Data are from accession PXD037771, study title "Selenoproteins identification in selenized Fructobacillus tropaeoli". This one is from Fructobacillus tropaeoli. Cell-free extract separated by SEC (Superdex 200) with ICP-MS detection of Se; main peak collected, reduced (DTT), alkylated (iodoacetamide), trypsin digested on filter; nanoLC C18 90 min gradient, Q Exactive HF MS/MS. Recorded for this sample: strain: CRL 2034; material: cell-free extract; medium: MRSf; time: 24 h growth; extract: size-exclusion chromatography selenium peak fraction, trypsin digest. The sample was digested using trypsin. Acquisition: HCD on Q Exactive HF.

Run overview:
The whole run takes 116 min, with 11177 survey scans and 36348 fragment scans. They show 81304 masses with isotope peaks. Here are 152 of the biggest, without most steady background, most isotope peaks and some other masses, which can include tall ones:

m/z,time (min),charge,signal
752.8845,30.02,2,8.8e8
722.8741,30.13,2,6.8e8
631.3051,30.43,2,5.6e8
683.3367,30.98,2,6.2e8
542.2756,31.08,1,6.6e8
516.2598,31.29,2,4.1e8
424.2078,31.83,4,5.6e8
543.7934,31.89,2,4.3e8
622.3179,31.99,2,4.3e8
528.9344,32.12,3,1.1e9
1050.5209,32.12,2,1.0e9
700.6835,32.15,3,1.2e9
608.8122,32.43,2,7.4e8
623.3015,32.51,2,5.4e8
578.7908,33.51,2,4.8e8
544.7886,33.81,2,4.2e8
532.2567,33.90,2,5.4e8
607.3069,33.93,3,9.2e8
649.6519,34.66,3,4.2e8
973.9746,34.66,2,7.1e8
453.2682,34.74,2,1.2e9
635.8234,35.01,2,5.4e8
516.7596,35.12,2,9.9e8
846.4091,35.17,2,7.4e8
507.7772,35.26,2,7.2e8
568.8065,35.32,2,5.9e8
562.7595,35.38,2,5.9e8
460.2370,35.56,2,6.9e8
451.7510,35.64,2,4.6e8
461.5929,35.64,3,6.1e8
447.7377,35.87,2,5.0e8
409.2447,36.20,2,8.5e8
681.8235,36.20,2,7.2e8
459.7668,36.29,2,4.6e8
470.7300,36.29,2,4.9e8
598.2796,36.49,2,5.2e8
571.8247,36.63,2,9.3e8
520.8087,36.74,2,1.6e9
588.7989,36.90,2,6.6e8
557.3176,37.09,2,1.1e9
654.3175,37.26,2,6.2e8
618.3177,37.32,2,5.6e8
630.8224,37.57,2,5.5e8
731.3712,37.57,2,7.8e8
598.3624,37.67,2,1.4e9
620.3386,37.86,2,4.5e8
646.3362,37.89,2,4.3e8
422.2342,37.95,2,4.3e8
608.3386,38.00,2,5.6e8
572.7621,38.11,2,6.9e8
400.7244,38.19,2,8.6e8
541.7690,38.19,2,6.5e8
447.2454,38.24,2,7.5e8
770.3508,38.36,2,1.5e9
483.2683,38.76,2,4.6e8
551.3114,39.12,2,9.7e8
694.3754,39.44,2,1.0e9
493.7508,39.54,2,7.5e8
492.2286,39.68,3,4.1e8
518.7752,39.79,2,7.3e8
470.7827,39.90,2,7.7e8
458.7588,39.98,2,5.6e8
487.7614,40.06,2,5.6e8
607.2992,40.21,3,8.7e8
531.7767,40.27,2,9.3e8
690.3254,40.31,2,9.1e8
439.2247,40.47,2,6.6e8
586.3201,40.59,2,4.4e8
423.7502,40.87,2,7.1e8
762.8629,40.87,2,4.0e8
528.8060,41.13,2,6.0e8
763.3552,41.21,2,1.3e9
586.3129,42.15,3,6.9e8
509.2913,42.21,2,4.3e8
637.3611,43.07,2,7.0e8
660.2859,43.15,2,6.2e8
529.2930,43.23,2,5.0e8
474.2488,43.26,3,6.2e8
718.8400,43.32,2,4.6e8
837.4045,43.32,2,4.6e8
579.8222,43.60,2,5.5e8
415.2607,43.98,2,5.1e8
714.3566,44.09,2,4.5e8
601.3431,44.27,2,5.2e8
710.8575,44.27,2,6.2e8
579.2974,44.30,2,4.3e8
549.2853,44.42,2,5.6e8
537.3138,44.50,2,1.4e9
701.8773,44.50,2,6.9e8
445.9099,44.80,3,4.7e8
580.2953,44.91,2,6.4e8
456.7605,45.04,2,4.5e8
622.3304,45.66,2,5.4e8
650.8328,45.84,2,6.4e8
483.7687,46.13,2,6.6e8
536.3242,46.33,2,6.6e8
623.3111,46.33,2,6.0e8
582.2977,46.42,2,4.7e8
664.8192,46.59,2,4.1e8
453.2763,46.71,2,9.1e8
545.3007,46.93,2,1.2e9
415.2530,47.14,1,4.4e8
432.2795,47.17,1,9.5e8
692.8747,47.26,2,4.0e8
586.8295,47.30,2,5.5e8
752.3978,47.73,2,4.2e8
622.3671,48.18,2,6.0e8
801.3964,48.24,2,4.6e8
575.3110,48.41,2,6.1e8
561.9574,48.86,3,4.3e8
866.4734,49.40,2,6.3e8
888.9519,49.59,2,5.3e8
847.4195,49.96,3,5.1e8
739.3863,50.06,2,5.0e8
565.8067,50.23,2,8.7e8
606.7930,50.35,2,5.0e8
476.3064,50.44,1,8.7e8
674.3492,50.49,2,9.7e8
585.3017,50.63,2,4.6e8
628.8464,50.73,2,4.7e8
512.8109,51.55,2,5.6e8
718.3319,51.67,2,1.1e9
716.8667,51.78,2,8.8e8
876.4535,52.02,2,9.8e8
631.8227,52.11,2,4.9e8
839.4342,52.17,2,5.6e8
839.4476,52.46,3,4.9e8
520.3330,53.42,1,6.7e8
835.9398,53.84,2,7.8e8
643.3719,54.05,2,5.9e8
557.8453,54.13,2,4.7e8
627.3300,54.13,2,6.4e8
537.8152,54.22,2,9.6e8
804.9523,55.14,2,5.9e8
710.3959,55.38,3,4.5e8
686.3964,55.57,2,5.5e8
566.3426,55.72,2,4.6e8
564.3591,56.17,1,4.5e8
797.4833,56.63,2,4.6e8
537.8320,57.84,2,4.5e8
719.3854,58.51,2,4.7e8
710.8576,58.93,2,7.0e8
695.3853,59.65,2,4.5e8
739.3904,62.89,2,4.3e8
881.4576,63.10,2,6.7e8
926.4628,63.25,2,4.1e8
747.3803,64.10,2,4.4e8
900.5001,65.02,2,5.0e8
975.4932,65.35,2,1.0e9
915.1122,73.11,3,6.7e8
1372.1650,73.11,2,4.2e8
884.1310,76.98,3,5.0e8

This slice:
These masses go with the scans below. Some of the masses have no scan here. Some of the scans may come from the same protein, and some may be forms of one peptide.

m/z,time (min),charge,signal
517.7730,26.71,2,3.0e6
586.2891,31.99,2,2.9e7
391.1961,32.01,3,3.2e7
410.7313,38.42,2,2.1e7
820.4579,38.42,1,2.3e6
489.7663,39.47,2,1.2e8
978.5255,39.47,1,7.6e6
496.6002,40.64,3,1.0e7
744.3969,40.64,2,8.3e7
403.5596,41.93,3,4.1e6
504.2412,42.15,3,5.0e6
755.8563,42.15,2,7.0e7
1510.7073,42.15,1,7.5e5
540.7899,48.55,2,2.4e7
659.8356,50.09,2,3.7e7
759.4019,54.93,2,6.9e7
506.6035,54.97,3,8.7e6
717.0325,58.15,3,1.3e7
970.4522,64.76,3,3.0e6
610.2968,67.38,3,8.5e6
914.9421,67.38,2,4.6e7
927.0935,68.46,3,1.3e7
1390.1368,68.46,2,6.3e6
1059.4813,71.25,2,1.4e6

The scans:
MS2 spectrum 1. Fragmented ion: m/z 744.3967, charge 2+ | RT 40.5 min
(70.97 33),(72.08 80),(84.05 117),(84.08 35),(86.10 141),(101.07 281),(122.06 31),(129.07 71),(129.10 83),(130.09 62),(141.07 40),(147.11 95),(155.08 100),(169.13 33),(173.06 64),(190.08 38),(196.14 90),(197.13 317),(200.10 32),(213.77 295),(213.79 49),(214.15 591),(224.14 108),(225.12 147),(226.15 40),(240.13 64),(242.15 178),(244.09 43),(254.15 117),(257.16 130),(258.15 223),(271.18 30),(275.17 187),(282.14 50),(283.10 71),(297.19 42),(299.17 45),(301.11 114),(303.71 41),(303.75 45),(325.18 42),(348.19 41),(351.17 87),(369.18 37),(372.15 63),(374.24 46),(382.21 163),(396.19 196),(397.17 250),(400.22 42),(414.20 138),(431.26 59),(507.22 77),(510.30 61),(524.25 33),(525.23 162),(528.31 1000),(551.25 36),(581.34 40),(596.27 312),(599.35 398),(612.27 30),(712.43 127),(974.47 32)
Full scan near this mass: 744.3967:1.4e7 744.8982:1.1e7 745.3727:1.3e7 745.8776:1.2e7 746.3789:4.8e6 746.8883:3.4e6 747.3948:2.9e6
Peaks accounted for: y1 = 147.11, y2 = 275.17, y3 = 374.24, y4 = 431.26, y5 = 528.31, y6 = 599.35, y7 = 712.43, b2 = 242.15, b3 = 299.17, b4 = 414.20, y1-H2O = 129.10, y1-NH3 = 130.09, y2-H2O = 257.16, y2-NH3 = 258.15, b2-H2O = 224.14, b2-NH3 = 225.12, b3-NH3 = 282.14, b4-H2O = 396.19, b4-NH3 = 397.17, b5-H2O = 524.25, b5-NH3 = 525.23, b6-NH3 = 596.27, a1 = 101.07, a2 = 214.15, a3 = 271.18, internal-PG = 155.08, internal-GD = 173.06, internal-DQ = 244.09, internal-PGV = 254.15, internal-GDQ = 301.11, internal-APGV = 325.18, internal-AYI = 348.19, internal-GDQA = 372.15, internal-PGVQ = 382.21, imm. V = 72.08, imm. Q-NH3 = 84.05, imm. K-NH3 = 84.08, imm. L/I = 86.10
Sequences that fit:
- QLGDQAYIAPGVQK, probability 99%
Source protein: Periplasmic component/domain (HisJ) (R53137_KAKDMLNK_01014, A0ABM9MWG8)

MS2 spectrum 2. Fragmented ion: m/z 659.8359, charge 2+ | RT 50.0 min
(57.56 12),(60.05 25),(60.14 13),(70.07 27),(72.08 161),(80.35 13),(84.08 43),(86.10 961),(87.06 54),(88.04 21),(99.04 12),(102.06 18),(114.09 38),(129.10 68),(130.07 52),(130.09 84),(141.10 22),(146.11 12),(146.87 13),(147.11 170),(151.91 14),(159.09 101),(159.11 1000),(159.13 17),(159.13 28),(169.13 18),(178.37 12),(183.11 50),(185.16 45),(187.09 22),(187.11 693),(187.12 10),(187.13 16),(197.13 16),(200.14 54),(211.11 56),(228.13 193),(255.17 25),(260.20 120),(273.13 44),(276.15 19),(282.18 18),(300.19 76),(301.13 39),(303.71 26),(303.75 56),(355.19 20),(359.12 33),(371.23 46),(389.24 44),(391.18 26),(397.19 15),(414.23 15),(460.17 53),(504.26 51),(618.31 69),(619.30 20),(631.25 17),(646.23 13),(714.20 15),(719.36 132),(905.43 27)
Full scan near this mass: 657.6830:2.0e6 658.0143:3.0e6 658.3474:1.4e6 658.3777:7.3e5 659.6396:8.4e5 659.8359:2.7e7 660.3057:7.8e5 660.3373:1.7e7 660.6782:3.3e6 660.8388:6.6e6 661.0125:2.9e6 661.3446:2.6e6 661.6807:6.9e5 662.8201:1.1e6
Peaks accounted for: y1 = 147.11, y2 = 260.20, y3 = 389.24, y4 = 504.26, y5 = 618.31, y6 = 719.36, y7 = 905.43, b2 = 187.11, b3 = 300.19, b4 = 414.23, y1-H2O = 129.10, y1-NH3 = 130.09, y3-H2O = 371.23, b3-H2O = 282.18, a1 = 60.05, a2 = 159.11, internal-LN-CO = 200.14, internal-LN = 228.13, internal-NW-CO = 273.13, internal-NW = 301.13, internal-NDE = 359.12, internal-TNDE = 460.17, imm. V = 72.08, imm. K-NH3 = 84.08, imm. L/I = 86.10, imm. N = 87.06, imm. D = 88.04, imm. E = 102.06, imm. W = 159.09
Sequences that fit:
- SVLNWTNDEIK, probability 99%
Source protein: Periplasmic component/domain (HisJ) (R53137_KAKDMLNK_01014, A0ABM9MWG8)

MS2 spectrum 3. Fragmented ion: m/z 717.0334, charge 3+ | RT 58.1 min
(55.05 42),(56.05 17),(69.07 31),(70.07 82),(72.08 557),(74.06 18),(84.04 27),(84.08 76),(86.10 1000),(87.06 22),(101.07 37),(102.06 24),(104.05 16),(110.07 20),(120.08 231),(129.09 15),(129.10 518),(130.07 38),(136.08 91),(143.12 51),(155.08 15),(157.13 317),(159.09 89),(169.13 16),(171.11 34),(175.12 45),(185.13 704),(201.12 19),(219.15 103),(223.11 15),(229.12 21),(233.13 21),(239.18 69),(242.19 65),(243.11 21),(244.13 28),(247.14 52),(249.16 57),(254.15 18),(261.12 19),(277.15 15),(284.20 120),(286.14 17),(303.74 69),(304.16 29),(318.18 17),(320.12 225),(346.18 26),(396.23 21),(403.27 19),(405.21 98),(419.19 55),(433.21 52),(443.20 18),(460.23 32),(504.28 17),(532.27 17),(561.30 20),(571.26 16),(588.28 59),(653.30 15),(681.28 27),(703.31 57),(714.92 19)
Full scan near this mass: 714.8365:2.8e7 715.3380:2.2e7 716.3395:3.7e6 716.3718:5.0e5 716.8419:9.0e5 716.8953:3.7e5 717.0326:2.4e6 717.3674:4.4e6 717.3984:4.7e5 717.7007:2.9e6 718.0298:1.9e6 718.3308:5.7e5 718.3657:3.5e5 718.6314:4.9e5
Peaks accounted for: y1 = 175.12, y3 = 346.18, y4 = 460.23, y5 = 588.28, y6 = 703.31, y11(2+) = 653.30, b2 = 185.13, b3 = 284.20, y4-NH3 = 443.20, y5-NH3 = 571.26, a2 = 157.13, internal-AV-CO = 143.12, internal-AV = 171.11, internal-DL-CO = 201.12, internal-VF-CO = 219.15, internal-DL = 229.12, internal-PY-CO = 233.13, internal-LK = 242.19, internal-QN = 243.11, internal-VF = 247.14, internal-PY = 261.12, internal-VFG = 304.16, internal-AVF = 318.18, internal-FGD = 320.12, internal-VFGD = 419.19, internal-FGDL = 433.21, imm. P = 70.07, imm. V = 72.08, imm. Q-NH3 = 84.04, imm. K-NH3 = 84.08, imm. L/I = 86.10, imm. N = 87.06, imm. Q = 101.07, imm. F = 120.08, imm. Y = 136.08, imm. W = 159.09
Sequences that fit:
- IAVFGDLKPYGWVDQNGNR, probability 90%
Source protein: Periplasmic component/domain (HisJ) (R53137_KAKDMLNK_01014, A0ABM9MWG8)

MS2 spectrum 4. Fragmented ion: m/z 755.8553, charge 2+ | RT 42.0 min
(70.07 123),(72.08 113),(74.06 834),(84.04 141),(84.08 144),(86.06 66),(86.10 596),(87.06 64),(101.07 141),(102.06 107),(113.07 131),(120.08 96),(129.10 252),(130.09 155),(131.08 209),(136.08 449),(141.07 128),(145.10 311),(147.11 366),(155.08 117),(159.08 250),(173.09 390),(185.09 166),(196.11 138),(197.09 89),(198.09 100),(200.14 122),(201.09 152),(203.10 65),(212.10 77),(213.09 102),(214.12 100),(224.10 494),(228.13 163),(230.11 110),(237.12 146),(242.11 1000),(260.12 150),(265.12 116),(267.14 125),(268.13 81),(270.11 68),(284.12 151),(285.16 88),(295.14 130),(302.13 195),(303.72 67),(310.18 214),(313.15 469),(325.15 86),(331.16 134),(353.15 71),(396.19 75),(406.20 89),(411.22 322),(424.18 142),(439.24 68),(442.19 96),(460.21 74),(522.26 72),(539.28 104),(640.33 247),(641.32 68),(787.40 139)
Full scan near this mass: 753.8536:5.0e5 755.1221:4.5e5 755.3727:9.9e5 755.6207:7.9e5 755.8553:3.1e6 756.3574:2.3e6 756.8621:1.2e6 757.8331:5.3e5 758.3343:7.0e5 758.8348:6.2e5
Peaks accounted for: y1 = 147.11, y2 = 310.18, y3 = 411.22, y4 = 539.28, y5 = 640.33, y6 = 787.40, b2 = 159.08, b3 = 260.12, b4 = 331.16, y1-H2O = 129.10, y1-NH3 = 130.09, y4-NH3 = 522.26, b2-H2O = 141.07, b3-H2O = 242.11, b4-H2O = 313.15, b5-H2O = 442.19, a2 = 131.08, internal-TAE-H2O = 284.12, internal-TAE = 302.13, imm. T = 74.06, imm. E-H2O = 84.04, imm. K-NH3 = 84.08, imm. Q = 101.07, imm. E = 102.06, imm. F = 120.08, imm. Y = 136.08
Sequences that fit:
- GTTAETYFTQTYK, probability 99%
Source protein: Periplasmic component/domain (HisJ) (R53137_KAKDMLNK_01014, A0ABM9MWG8)

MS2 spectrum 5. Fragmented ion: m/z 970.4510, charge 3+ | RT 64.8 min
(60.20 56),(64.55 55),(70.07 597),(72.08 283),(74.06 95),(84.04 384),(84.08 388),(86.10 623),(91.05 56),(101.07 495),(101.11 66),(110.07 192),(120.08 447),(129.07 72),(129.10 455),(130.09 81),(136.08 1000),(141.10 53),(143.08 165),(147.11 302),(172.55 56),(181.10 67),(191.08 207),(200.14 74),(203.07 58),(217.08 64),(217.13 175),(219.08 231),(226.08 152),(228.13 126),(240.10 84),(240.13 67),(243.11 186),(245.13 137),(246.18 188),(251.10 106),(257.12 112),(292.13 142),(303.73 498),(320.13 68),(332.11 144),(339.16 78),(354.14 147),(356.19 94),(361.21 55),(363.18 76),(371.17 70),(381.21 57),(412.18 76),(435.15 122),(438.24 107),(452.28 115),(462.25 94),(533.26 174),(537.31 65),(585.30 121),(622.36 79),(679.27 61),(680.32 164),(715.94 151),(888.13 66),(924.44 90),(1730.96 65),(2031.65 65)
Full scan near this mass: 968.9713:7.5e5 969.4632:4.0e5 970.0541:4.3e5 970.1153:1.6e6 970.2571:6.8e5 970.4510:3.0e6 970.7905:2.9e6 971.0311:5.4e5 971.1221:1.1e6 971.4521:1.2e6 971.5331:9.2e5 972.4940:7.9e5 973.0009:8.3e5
Peaks accounted for: y1 = 147.11, y1(2+) = 74.06, y2 = 246.18, y3 = 361.21, y5 = 533.26, y6 = 680.32, y8 = 924.44, b5 = 585.30, y1-H2O = 129.10, y1-NH3 = 130.09, a1 = 101.11, internal-TDD = 332.11, internal-QNL = 356.19, internal-QQN = 371.17, internal-FGDD = 435.15, internal-PFFGDD = 679.27, imm. P = 70.07, imm. V = 72.08, imm. Q-NH3 = 84.04, imm. K-NH3 = 84.08, imm. L/I = 86.10, imm. Q = 101.07, imm. F = 120.08, imm. Y = 136.08
Sequences that fit:
- KLNNN(+0.98)GFFTDDYQQNLAPFFGDDVK isolated at M+1, probability 50%
- KLN(+0.98)NNGFFTDDYQQNLAPFFGDDVK isolated at M+1, probability 5%
- KLNN(+0.98)NGFFTDDYQQNLAPFFGDDVK isolated at M+1, probability 5%
- anything else, probability 40%
Source protein: Periplasmic component/domain (HisJ) (R53137_KAKDMLNK_01014, A0ABM9MWG8), if the peptide is right

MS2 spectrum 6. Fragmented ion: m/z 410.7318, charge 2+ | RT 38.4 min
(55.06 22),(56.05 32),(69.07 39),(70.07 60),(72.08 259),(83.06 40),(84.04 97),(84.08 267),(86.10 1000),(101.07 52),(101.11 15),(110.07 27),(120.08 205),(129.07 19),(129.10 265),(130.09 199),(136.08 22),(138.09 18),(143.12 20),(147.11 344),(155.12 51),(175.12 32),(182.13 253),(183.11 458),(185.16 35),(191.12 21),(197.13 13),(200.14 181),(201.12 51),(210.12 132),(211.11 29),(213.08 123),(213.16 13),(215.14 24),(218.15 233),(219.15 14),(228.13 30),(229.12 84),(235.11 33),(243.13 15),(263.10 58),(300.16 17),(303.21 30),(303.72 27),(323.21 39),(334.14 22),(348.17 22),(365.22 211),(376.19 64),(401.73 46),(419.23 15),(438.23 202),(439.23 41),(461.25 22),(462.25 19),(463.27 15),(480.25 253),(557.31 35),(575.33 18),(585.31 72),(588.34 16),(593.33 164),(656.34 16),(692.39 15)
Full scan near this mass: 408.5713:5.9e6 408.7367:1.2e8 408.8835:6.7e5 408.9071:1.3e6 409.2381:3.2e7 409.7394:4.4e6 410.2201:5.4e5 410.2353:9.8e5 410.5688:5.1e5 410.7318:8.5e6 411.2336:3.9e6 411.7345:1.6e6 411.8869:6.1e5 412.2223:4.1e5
Peaks accounted for: y1 = 147.11, y2 = 218.15, y3 = 365.22, y4 = 480.25, y5 = 593.33, b2 = 228.13, y1-H2O = 129.10, y1-NH3 = 130.09, y2-NH3 = 201.12, b2-H2O = 210.12, b2-NH3 = 211.11, b3-H2O = 323.21, b4-H2O = 438.23, b5-H2O = 585.31, b6-H2O = 656.34, a1 = 101.07, a2 = 200.14, precursor-H2O(2+) = 401.73, internal-VI-CO = 185.16, internal-VI = 213.16, internal-ID = 229.12, internal-DF-CO = 235.11, internal-DF = 263.10, internal-DFA = 334.14, internal-IDF = 376.19, imm. V = 72.08, imm. Q-NH3 = 84.04, imm. K-NH3 = 84.08, imm. L/I = 86.10, imm. K = 101.11, imm. F = 120.08, y2 13C = 219.15
Sequences that fit:
- QVIDFAK, probability 99%
Source protein: Periplasmic component/domain (HisJ) (R53137_KAKDMLNK_01014, A0ABM9MWG8)

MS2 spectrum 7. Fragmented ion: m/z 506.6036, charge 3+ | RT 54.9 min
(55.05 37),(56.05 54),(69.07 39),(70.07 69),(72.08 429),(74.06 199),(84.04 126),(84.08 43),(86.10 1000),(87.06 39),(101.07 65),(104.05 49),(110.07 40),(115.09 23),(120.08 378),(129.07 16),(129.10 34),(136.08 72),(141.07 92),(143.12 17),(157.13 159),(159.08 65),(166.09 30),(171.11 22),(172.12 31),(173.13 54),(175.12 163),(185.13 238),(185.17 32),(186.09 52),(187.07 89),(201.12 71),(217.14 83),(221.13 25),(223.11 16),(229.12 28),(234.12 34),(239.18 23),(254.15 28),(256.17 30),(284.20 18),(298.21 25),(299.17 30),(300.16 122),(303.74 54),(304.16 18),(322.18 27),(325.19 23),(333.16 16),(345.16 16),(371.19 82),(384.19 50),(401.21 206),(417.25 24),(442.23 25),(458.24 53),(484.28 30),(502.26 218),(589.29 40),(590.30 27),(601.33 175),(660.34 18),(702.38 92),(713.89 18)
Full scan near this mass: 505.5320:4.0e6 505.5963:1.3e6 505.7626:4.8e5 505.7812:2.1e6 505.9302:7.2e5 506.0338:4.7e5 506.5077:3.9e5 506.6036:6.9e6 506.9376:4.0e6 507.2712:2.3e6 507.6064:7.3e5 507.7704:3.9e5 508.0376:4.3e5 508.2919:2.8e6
Peaks accounted for: y1 = 175.12, y2 = 304.16, y3 = 401.21, y4 = 502.26, y5 = 601.33, y6 = 702.38, b2 = 187.07, b3 = 300.16, b4 = 371.19, b5 = 484.28, y3-NH3 = 384.19, a2 = 159.08, internal-IA-CO = 157.13, internal-TV-CO = 173.13, internal-IA = 185.13, internal-AN = 186.09, internal-TV = 201.12, internal-DI = 229.12, internal-ALA = 256.17, internal-IAL = 298.21, internal-LAN = 299.17, internal-ANF = 333.16, imm. P = 70.07, imm. V = 72.08, imm. T = 74.06, imm. E-H2O = 84.04, imm. L/I = 86.10, imm. N = 87.06, imm. F = 120.08
Sequences that fit:
- ADIALANFTVTPER, probability 99%
Source protein: Periplasmic component/domain (HisJ) (R53137_KAKDMLNK_01014, A0ABM9MWG8)

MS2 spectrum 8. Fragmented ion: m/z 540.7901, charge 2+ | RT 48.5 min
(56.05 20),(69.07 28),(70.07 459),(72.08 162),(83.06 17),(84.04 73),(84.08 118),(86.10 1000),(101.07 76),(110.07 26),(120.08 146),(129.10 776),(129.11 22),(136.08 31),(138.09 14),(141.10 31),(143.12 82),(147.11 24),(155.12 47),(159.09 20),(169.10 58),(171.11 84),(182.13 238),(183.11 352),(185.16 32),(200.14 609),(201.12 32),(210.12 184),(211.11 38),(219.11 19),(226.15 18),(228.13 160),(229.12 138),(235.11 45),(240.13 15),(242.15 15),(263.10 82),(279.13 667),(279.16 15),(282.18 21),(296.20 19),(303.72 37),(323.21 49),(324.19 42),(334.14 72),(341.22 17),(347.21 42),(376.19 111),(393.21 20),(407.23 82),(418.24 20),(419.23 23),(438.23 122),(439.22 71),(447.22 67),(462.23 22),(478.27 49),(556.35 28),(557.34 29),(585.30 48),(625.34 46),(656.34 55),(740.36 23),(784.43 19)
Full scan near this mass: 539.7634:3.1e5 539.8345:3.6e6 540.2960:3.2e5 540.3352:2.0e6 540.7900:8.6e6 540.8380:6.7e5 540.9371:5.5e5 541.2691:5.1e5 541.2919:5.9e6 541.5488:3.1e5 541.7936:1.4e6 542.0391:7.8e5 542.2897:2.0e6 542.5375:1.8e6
Against scan 6, this peptide measures about 260.12 Da heavier. Recurring here: scan 6's b2. Moved by the same mass: that scan's y1 to 407.23 (y3 here), y2 to 478.27 (y4 here), y3 to 625.34 (y5 here), y4 to 740.36 (y6 here).
Peaks accounted for: y2 = 279.13, y3 = 407.23, y4 = 478.27, y5 = 625.34, y6 = 740.36, b2 = 228.13, b3 = 341.22, b2-H2O = 210.12, b2-NH3 = 211.11, b3-H2O = 323.21, b3-NH3 = 324.19, b4-H2O = 438.23, b4-NH3 = 439.22, b5-H2O = 585.30, b6-H2O = 656.34, b7-H2O = 784.43, b7-NH3(2+) = 393.21, a1 = 101.07, a2 = 200.14, internal-ID-CO = 201.12, internal-FA = 219.11, internal-KP = 226.15, internal-ID = 229.12, internal-DF-CO = 235.11, internal-DF = 263.10, internal-DFA = 334.14, internal-FAK = 347.21, internal-IDF = 376.19, internal-IDFA = 447.22, internal-DFAK = 462.23, imm. P = 70.07, imm. V = 72.08, imm. Q-NH3 = 84.04, imm. K-NH3 = 84.08, imm. L/I = 86.10, imm. F = 120.08, imm. Y = 136.08
Sequences that fit:
- QVIDFAKPY, probability 99%
Source protein: Periplasmic component/domain (HisJ) (R53137_KAKDMLNK_01014, A0ABM9MWG8)

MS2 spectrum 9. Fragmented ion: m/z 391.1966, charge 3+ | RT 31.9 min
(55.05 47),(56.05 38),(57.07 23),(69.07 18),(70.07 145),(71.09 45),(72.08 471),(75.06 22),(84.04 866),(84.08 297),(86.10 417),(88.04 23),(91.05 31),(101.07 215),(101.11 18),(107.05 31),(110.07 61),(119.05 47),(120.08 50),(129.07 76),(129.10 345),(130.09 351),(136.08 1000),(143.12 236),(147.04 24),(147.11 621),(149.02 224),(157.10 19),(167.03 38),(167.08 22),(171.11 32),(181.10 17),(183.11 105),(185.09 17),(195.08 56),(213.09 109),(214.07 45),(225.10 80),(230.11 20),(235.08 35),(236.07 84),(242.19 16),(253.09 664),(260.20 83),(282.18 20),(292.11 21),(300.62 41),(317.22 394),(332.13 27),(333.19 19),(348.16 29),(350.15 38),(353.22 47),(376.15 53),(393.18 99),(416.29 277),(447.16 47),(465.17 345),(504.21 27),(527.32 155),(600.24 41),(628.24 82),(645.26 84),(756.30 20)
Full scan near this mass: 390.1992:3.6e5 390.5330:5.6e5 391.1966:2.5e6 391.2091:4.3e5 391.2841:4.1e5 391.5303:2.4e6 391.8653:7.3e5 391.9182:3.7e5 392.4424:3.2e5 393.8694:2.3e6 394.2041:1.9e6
Peaks accounted for: y1 = 147.11, y2 = 260.20, y3 = 317.22, y4 = 416.29, b2 = 253.09, b3 = 350.15, b4 = 465.17, b5 = 628.24, b6 = 756.30, y1-H2O = 129.10, y1-NH3 = 130.09, y2-H2O = 242.19, y5-NH3 = 527.32, b2-H2O = 235.08, b3-H2O = 332.13, b4-H2O = 447.16, a1 = 88.04, a2 = 225.10, a5 = 600.24, internal-GI-CO = 143.12, internal-VG = 157.10, internal-GI = 171.11, internal-PD-CO = 185.09, internal-PD = 213.09, internal-PDY = 376.15, internal-PDYQ = 504.21, imm. P = 70.07, imm. V = 72.08, imm. Q-NH3 = 84.04, imm. K-NH3 = 84.08, imm. L/I = 86.10, imm. Q = 101.07, imm. K = 101.11, imm. H = 110.07, imm. Y = 136.08
Sequences that fit:
- DHPDYQVGIK, probability 99%
Source protein: Periplasmic component/domain (HisJ) (R53137_KAKDMLNK_01014, A0ABM9MWG8)

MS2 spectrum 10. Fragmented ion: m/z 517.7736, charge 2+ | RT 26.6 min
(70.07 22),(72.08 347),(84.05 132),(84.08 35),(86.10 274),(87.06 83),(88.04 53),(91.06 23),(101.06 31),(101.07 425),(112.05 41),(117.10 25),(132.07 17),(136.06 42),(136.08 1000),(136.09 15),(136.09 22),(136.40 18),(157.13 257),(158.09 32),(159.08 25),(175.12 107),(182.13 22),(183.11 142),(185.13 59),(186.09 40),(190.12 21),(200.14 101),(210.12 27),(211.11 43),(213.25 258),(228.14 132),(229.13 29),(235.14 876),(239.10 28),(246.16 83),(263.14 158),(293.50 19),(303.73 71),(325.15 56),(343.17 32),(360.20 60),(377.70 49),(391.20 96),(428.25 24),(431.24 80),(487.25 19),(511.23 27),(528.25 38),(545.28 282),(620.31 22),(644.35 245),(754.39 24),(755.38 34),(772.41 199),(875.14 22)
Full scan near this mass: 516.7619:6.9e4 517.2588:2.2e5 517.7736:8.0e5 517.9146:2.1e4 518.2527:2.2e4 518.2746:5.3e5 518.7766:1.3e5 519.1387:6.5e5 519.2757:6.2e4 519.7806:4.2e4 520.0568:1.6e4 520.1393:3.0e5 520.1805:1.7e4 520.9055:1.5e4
Peaks accounted for: y1 = 175.12, y2 = 246.16, y3 = 360.20, y4 = 431.24, y5 = 545.28, y6 = 644.35, y7 = 772.41, b2 = 263.14, b3 = 391.20, y1-NH3 = 158.09, y2-NH3 = 229.13, y3-NH3 = 343.17, y5-NH3 = 528.25, y7-NH3 = 755.38, a2 = 235.14, internal-NA = 186.09, internal-VQ-CO = 200.14, internal-VQ = 228.14, imm. V = 72.08, imm. Q-NH3 = 84.05, imm. N = 87.06, imm. Q = 101.07, imm. Y = 136.08
Sequences that fit:
- YVQVNANAR, probability 99%
Source protein: Periplasmic component/domain (HisJ) (R53137_KAKDMLNK_01014, A0ABM9MWG8)

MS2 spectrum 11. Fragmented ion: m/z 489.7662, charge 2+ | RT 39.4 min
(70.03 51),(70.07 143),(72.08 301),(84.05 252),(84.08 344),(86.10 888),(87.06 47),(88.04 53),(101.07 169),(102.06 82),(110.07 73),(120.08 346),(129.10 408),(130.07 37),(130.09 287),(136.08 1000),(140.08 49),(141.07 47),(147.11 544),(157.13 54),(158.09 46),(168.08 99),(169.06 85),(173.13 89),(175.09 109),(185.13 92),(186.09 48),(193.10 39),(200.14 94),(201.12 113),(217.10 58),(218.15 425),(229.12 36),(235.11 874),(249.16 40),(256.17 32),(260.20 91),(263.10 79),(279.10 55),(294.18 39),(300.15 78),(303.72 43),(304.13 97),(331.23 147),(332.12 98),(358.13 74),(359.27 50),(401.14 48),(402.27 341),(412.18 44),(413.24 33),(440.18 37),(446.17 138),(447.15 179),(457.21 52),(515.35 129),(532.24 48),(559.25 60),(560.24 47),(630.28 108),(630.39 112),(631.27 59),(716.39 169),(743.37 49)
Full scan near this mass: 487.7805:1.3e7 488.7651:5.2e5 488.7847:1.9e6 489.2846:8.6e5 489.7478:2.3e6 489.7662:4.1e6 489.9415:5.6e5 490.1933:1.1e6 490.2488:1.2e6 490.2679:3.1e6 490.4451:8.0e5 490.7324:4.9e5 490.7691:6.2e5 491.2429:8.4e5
Peaks accounted for: y1 = 147.11, y2 = 218.15, y3 = 331.23, y4 = 402.27, y5 = 515.35, b2 = 186.09, y1-H2O = 129.10, y1-NH3 = 130.09, y2-H2O = 200.14, y2-NH3 = 201.12, b2-H2O = 168.08, b2-NH3 = 169.06, b3-NH3 = 332.12, b4-H2O = 446.17, b4-NH3 = 447.15, b5-H2O = 559.25, b5-NH3 = 560.24, b6-NH3 = 631.27, b7-H2O = 743.37, a1 = 101.07, a2 = 158.09, internal-IA-CO = 157.13, internal-IA = 185.13, internal-DI = 229.12, internal-ALA = 256.17, internal-YD = 279.10, internal-DIA = 300.15, internal-DIAL = 413.24, imm. Q-NH3 = 84.05, imm. K-NH3 = 84.08, imm. L/I = 86.10, imm. D = 88.04, imm. Y = 136.08
Sequences that fit:
- QGYDIALAK, probability 99%
Source protein: Periplasmic component/domain (HisJ) (R53137_KAKDMLNK_01014, A0ABM9MWG8)

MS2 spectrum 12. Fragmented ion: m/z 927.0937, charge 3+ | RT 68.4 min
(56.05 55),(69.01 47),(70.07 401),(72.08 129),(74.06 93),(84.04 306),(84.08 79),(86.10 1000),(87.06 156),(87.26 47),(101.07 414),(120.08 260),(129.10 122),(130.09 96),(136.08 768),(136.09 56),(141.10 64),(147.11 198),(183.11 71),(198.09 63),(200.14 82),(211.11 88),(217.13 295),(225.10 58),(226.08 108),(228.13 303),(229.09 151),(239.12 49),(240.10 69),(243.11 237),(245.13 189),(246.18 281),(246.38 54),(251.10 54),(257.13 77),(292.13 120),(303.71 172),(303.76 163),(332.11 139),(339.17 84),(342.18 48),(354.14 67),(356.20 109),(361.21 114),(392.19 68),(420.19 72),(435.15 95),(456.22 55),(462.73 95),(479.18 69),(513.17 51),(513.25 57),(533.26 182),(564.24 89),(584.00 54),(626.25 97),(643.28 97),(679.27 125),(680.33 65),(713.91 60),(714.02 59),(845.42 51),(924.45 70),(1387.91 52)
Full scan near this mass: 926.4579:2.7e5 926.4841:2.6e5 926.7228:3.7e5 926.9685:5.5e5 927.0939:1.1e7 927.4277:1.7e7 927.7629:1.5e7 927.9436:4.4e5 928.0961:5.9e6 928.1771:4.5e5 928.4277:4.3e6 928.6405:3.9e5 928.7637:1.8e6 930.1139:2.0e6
Peaks accounted for: y1 = 147.11, y1(2+) = 74.06, y2 = 246.18, y3 = 361.21, y5 = 533.26, y6 = 680.33, y8 = 924.45, y8(2+) = 462.73, b2 = 228.13, b3 = 342.18, b4 = 456.22, b5 = 513.25, y1-H2O = 129.10, y1-NH3 = 130.09, b2-NH3 = 211.11, b6-NH3 = 643.28, a2 = 200.14, internal-PF-CO = 217.13, internal-NN = 229.09, internal-QN = 243.11, internal-PF = 245.13, internal-QQ = 257.13, internal-YQ = 292.13, internal-TDD = 332.11, internal-QNL = 356.20, internal-PFF = 392.19, internal-YQQ = 420.19, internal-FGDD = 435.15, internal-PFFGD = 564.24, internal-PFFGDD = 679.27, imm. P = 70.07, imm. V = 72.08, imm. Q-NH3 = 84.04, imm. K-NH3 = 84.08, imm. L/I = 86.10, imm. N = 87.06, imm. Q = 101.07, imm. F = 120.08, imm. Y = 136.08
Sequences that fit:
- LNNNGFFTDDYQQNLAPFFGDDVK, probability 90%
Source protein: Periplasmic component/domain (HisJ) (R53137_KAKDMLNK_01014, A0ABM9MWG8)

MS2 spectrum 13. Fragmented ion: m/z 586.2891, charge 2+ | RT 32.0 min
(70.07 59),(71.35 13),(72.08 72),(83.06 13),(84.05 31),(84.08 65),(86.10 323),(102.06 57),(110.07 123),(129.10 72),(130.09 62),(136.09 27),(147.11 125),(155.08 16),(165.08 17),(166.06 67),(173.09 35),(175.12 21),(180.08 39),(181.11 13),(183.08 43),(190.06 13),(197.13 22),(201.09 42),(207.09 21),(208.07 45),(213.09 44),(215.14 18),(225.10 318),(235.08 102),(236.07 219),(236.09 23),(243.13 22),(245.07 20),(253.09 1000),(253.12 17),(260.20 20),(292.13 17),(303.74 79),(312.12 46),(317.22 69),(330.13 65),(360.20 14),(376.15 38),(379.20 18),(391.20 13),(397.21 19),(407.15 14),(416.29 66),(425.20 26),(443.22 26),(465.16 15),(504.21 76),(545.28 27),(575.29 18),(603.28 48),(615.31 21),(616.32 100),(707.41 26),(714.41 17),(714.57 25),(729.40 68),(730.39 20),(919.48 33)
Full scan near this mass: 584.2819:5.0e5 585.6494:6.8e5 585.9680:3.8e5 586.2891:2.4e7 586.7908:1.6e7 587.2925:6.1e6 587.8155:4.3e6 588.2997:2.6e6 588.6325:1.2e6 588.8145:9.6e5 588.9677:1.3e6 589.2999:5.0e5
The same neutral mass as scan 9, in a different charge state and at about the same time. Shared peaks include that scan's b2, y1, y2, y3 and y4.
Peaks accounted for: y1 = 147.11, y2 = 260.20, y3 = 317.22, y4 = 416.29, y6 = 707.41, b2 = 253.09, y1-H2O = 129.10, y1-NH3 = 130.09, b2-H2O = 235.08, a2 = 225.10, internal-PD = 213.09, internal-YQ = 292.13, internal-PDY = 376.15, internal-YQV = 391.20, internal-DYQ = 407.15, internal-PDYQ = 504.21, internal-PDYQV = 603.28, imm. P = 70.07, imm. V = 72.08, imm. Q-NH3 = 84.05, imm. K-NH3 = 84.08, imm. L/I = 86.10, imm. H = 110.07
Sequences that fit:
- DHPDYQVGIK, probability 99%
Source protein: Periplasmic component/domain (HisJ) (R53137_KAKDMLNK_01014, A0ABM9MWG8)

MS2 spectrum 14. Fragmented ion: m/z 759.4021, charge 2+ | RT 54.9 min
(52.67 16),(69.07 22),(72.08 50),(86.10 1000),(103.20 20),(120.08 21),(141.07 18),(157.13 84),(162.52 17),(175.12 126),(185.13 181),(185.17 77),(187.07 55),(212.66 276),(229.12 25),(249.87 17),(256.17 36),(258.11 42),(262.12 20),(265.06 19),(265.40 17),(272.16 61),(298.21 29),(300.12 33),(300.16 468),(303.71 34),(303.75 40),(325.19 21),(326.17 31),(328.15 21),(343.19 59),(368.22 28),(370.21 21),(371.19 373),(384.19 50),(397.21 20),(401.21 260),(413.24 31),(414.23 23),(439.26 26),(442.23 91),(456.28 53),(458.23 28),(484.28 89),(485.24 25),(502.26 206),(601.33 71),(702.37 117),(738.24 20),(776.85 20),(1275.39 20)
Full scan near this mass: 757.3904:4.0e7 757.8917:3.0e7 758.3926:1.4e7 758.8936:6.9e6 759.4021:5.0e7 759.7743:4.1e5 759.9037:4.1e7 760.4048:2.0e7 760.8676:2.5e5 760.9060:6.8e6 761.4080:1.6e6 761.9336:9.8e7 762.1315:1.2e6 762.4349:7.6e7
The same neutral mass as scan 7, in a different charge state and at about the same time. Shared peaks include scan 7's b3, b4, b5, y1, y3, y4, y5 and y6.
Peaks accounted for: y1 = 175.12, y3 = 401.21, y4 = 502.26, y5 = 601.33, y6 = 702.37, b2 = 187.07, b3 = 300.16, b4 = 371.19, b5 = 484.28, y3-NH3 = 384.19, y4-NH3 = 485.24, a3 = 272.16, a4 = 343.19, a5 = 456.28, internal-IA-CO = 157.13, internal-IA = 185.13, internal-DI = 229.12, internal-ALA = 256.17, internal-NF = 262.12, internal-IAL = 298.21, internal-TPE = 328.15, internal-ALAN = 370.21, internal-DIAL = 413.24, imm. V = 72.08, imm. L/I = 86.10, imm. F = 120.08
Sequences that fit:
- ADIALANFTVTPER, probability 99%
Source protein: Periplasmic component/domain (HisJ) (R53137_KAKDMLNK_01014, A0ABM9MWG8)

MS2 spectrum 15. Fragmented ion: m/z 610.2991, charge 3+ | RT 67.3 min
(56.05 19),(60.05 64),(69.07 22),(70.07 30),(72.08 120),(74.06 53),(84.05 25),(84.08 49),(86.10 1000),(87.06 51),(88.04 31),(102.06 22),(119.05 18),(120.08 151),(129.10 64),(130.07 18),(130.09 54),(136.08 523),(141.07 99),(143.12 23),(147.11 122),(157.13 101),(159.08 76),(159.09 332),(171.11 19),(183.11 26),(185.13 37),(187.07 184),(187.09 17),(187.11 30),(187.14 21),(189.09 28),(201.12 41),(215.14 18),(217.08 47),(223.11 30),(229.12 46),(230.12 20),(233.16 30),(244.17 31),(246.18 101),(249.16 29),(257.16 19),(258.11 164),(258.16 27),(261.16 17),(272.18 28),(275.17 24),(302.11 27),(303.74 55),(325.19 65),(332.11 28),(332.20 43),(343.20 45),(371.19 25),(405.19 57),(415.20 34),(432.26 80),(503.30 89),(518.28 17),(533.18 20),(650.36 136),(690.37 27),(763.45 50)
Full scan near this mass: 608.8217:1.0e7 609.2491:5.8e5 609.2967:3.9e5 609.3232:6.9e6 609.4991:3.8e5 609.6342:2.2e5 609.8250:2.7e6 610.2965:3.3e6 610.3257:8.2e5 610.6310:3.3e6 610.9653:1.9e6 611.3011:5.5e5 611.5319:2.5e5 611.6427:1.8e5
Peaks accounted for: y1 = 147.11, y1(2+) = 74.06, y2 = 246.18, y3 = 432.26, y4 = 503.30, y5 = 650.36, y6 = 763.45, b2 = 187.07, b3 = 258.11, b4 = 371.19, y1-H2O = 129.10, y1-NH3 = 130.09, a2 = 159.08, a3 = 230.12, a4 = 343.20, internal-AI-CO = 157.13, internal-AI = 185.13, internal-IT-CO = 187.14, internal-TD-CO = 189.09, internal-IT = 215.14, internal-TD = 217.08, internal-LF-CO = 233.16, internal-LF = 261.16, internal-TDD = 332.11, internal-LFA = 332.20, internal-FAW = 405.19, internal-LFAW = 518.28, imm. S = 60.05, imm. V = 72.08, imm. K-NH3 = 84.08, imm. L/I = 86.10, imm. N = 87.06, imm. D = 88.04, imm. F = 120.08, imm. Y = 136.08, imm. W = 159.09
Sequences that fit:
- ADAITDDNSYLFAWVK, probability 99%
Source protein: Periplasmic component/domain (HisJ) (R53137_KAKDMLNK_01014, A0ABM9MWG8)

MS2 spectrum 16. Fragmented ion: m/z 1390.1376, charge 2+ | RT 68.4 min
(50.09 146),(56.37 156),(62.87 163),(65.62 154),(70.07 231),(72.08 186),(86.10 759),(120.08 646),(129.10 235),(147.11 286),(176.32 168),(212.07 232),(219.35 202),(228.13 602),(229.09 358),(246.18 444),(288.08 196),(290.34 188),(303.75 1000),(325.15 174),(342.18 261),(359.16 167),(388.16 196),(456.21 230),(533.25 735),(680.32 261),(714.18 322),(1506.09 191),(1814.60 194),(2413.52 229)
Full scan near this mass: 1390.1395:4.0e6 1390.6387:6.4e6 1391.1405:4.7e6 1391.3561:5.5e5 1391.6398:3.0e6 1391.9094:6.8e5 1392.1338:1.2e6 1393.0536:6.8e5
The same neutral mass as scan 12, in a different charge state and at about the same time. Recurring here: scan 12's b2, b3, y1, y2, y5 and y6.
Peaks accounted for: y1 = 147.11, y2 = 246.18, y5 = 533.25, y6 = 680.32, b2 = 228.13, b3 = 342.18, y1-H2O = 129.10, internal-NN = 229.09, imm. P = 70.07, imm. V = 72.08, imm. L/I = 86.10, imm. F = 120.08
Sequences that fit:
- LNNNGFFTDDYQQNLAPFFGDDVK, probability 90%
Source protein: Periplasmic component/domain (HisJ) (R53137_KAKDMLNK_01014, A0ABM9MWG8)

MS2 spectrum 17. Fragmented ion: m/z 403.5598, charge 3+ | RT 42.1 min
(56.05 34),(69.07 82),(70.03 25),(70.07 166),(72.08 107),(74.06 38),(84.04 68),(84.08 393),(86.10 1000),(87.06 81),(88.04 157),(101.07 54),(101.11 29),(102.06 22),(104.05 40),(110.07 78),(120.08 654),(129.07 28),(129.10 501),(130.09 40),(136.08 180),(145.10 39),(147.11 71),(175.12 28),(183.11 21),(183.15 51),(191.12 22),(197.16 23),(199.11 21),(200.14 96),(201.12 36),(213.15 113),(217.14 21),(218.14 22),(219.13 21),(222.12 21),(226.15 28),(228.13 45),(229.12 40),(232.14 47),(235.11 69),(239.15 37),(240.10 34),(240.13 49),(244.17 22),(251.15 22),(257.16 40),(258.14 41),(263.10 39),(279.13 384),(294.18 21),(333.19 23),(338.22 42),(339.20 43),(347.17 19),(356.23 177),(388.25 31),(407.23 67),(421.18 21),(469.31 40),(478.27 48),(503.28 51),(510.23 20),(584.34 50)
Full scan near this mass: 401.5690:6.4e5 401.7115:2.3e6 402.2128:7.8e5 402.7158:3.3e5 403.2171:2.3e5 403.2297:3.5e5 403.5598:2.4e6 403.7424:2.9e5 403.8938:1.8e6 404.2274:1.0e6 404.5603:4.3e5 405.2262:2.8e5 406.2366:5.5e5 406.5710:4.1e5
Compared with scan 8, this peptide measures about 128.09 Da heavier. The peaks in common include scan 8's y2, y3 and y4. Moved by the same mass: that scan's b2 to 356.23 (b3 here), b3 to 469.31 (b4 here).
Peaks accounted for: y2 = 279.13, y3 = 407.23, y4 = 478.27, b2 = 257.16, b3 = 356.23, b4 = 469.31, b5 = 584.34, b2-H2O = 239.15, b2-NH3 = 240.13, b2-H2O(2+) = 120.08, b3-H2O = 338.22, b3-NH3 = 339.20, b4-H2O(2+) = 226.15, a1 = 101.11, internal-AK = 200.14, internal-ID-CO = 201.12, internal-QV = 228.13, internal-ID = 229.12, internal-DF-CO = 235.11, internal-DF = 263.10, imm. P = 70.07, imm. V = 72.08, imm. Q-NH3 = 84.04, imm. K-NH3 = 84.08, imm. L/I = 86.10, imm. D = 88.04, imm. Q = 101.07, imm. Y = 136.08
Sequences that fit:
- KQVIDFAKPY, probability 99%
Source protein: Periplasmic component/domain (HisJ) (R53137_KAKDMLNK_01014, A0ABM9MWG8)

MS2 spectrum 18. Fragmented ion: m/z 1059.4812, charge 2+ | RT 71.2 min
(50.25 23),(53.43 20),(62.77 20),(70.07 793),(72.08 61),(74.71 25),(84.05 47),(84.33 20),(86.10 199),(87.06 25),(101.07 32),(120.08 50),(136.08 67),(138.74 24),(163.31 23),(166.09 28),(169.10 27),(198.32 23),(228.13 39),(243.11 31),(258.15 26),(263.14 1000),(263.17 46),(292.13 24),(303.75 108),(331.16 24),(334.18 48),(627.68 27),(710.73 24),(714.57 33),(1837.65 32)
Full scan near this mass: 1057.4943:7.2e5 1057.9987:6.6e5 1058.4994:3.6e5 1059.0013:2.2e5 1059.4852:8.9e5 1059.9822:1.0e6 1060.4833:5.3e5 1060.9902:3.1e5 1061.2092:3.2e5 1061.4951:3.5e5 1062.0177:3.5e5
Peaks accounted for: y1 = 166.09, y2 = 263.14, y3 = 334.18, b2 = 228.13, internal-AP = 169.10, internal-QN = 243.11, internal-YQ = 292.13, imm. P = 70.07, imm. Q-NH3 = 84.05, imm. L/I = 86.10, imm. N = 87.06, imm. Q = 101.07, imm. F = 120.08, imm. Y = 136.08
Sequences that fit:
- LNNNGFFTDDYQQNLAPF, probability 60%
- anything else, probability 40%
Source protein: Periplasmic component/domain (HisJ) (R53137_KAKDMLNK_01014, A0ABM9MWG8), if the peptide is right

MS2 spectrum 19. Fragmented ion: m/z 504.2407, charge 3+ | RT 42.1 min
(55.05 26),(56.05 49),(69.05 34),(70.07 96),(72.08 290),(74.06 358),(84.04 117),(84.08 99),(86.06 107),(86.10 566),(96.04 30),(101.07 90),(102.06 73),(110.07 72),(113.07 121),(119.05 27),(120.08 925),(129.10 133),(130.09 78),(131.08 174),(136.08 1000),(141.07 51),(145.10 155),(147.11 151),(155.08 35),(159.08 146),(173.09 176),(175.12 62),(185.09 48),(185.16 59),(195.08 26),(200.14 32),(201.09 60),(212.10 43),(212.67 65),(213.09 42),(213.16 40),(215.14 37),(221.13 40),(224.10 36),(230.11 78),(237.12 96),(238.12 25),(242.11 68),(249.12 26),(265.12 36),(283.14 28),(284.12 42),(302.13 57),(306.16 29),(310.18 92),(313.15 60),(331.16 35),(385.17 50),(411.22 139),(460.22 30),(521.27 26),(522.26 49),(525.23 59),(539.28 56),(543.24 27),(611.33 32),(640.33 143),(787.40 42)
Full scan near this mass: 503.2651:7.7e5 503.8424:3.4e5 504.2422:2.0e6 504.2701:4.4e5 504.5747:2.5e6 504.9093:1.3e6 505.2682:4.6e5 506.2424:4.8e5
The same neutral mass as scan 4, in a different charge state and at about the same time. The peaks in common include scan 4's b2, b4, y1, y2, y3, y4, y5 and y6.
Peaks accounted for: y1 = 147.11, y1(2+) = 74.06, y2 = 310.18, y3 = 411.22, y4 = 539.28, y5 = 640.33, y6 = 787.40, b2 = 159.08, b4 = 331.16, y1-H2O = 129.10, y1-NH3 = 130.09, y4-H2O = 521.27, y4-NH3 = 522.26, b2-H2O = 141.07, b3-H2O = 242.11, b4-H2O = 313.15, b6-H2O = 543.24, a2 = 131.08, internal-TA-CO = 145.10, internal-TA-H2O = 155.08, internal-TA = 173.09, internal-AE = 201.09, internal-TQ-H2O = 212.10, internal-FT-CO = 221.13, internal-TQ = 230.11, internal-TY-CO = 237.12, internal-FT = 249.12, internal-TY = 265.12, internal-TAE-H2O = 284.12, internal-TAE = 302.13, imm. E-H2O = 84.04, imm. K-NH3 = 84.08, imm. Q = 101.07, imm. E = 102.06, imm. F = 120.08, imm. Y = 136.08
Sequences that fit:
- GTTAETYFTQTYK, probability 99%
Source protein: Periplasmic component/domain (HisJ) (R53137_KAKDMLNK_01014, A0ABM9MWG8)

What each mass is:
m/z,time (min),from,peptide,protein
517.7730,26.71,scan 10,YVQVNANAR,Periplasmic component/domain (HisJ) (A0ABM9MWG8)
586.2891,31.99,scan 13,DHPDYQVGIK,Periplasmic component/domain (HisJ) (A0ABM9MWG8)
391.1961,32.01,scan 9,DHPDYQVGIK,Periplasmic component/domain (HisJ) (A0ABM9MWG8)
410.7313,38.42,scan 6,QVIDFAK,Periplasmic component/domain (HisJ) (A0ABM9MWG8)
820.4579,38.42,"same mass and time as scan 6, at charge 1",QVIDFAK,Periplasmic component/domain (HisJ) (A0ABM9MWG8)
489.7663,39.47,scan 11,QGYDIALAK,Periplasmic component/domain (HisJ) (A0ABM9MWG8)
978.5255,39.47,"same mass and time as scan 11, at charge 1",QGYDIALAK,Periplasmic component/domain (HisJ) (A0ABM9MWG8)
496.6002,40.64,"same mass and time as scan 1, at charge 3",QLGDQAYIAPGVQK,Periplasmic component/domain (HisJ) (A0ABM9MWG8)
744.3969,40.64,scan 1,QLGDQAYIAPGVQK,Periplasmic component/domain (HisJ) (A0ABM9MWG8)
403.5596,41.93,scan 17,KQVIDFAKPY,Periplasmic component/domain (HisJ) (A0ABM9MWG8)
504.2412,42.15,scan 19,GTTAETYFTQTYK,Periplasmic component/domain (HisJ) (A0ABM9MWG8)
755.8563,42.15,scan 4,GTTAETYFTQTYK,Periplasmic component/domain (HisJ) (A0ABM9MWG8)
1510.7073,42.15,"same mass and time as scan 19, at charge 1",GTTAETYFTQTYK,Periplasmic component/domain (HisJ) (A0ABM9MWG8)
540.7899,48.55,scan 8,QVIDFAKPY,Periplasmic component/domain (HisJ) (A0ABM9MWG8)
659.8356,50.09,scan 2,SVLNWTNDEIK,Periplasmic component/domain (HisJ) (A0ABM9MWG8)
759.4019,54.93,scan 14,ADIALANFTVTPER,Periplasmic component/domain (HisJ) (A0ABM9MWG8)
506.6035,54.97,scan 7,ADIALANFTVTPER,Periplasmic component/domain (HisJ) (A0ABM9MWG8)
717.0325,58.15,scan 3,IAVFGDLKPYGWVDQNGNR,Periplasmic component/domain (HisJ) (A0ABM9MWG8)
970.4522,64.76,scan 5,KLNNN(+0.98)GFFTDDYQQNLAPFFGDDVK isolated at M+1 (uncertain),"Periplasmic component/domain (HisJ) (A0ABM9MWG8), if the peptide is right"
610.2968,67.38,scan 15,ADAITDDNSYLFAWVK,Periplasmic component/domain (HisJ) (A0ABM9MWG8)
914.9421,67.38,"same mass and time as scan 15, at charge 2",ADAITDDNSYLFAWVK,Periplasmic component/domain (HisJ) (A0ABM9MWG8)
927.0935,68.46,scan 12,LNNNGFFTDDYQQNLAPFFGDDVK,Periplasmic component/domain (HisJ) (A0ABM9MWG8)
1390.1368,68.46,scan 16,LNNNGFFTDDYQQNLAPFFGDDVK,Periplasmic component/domain (HisJ) (A0ABM9MWG8)
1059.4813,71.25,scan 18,LNNNGFFTDDYQQNLAPF (uncertain),"Periplasmic component/domain (HisJ) (A0ABM9MWG8), if the peptide is right"

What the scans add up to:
- Scans 1, 2, 3, 4, 6, 7, 8, 9, 10, 11, 12, 13, 14, 15, 16, 17 and 19: 13 peptides of Periplasmic component/domain (HisJ) (R53137_KAKDMLNK_01014, A0ABM9MWG8). These scans cover residues 49-76, 88-96, 105-128, 159-171, 193-232, 236-246 and 248-271 of its 279 residues. Scans 5 and 18 may belong here too.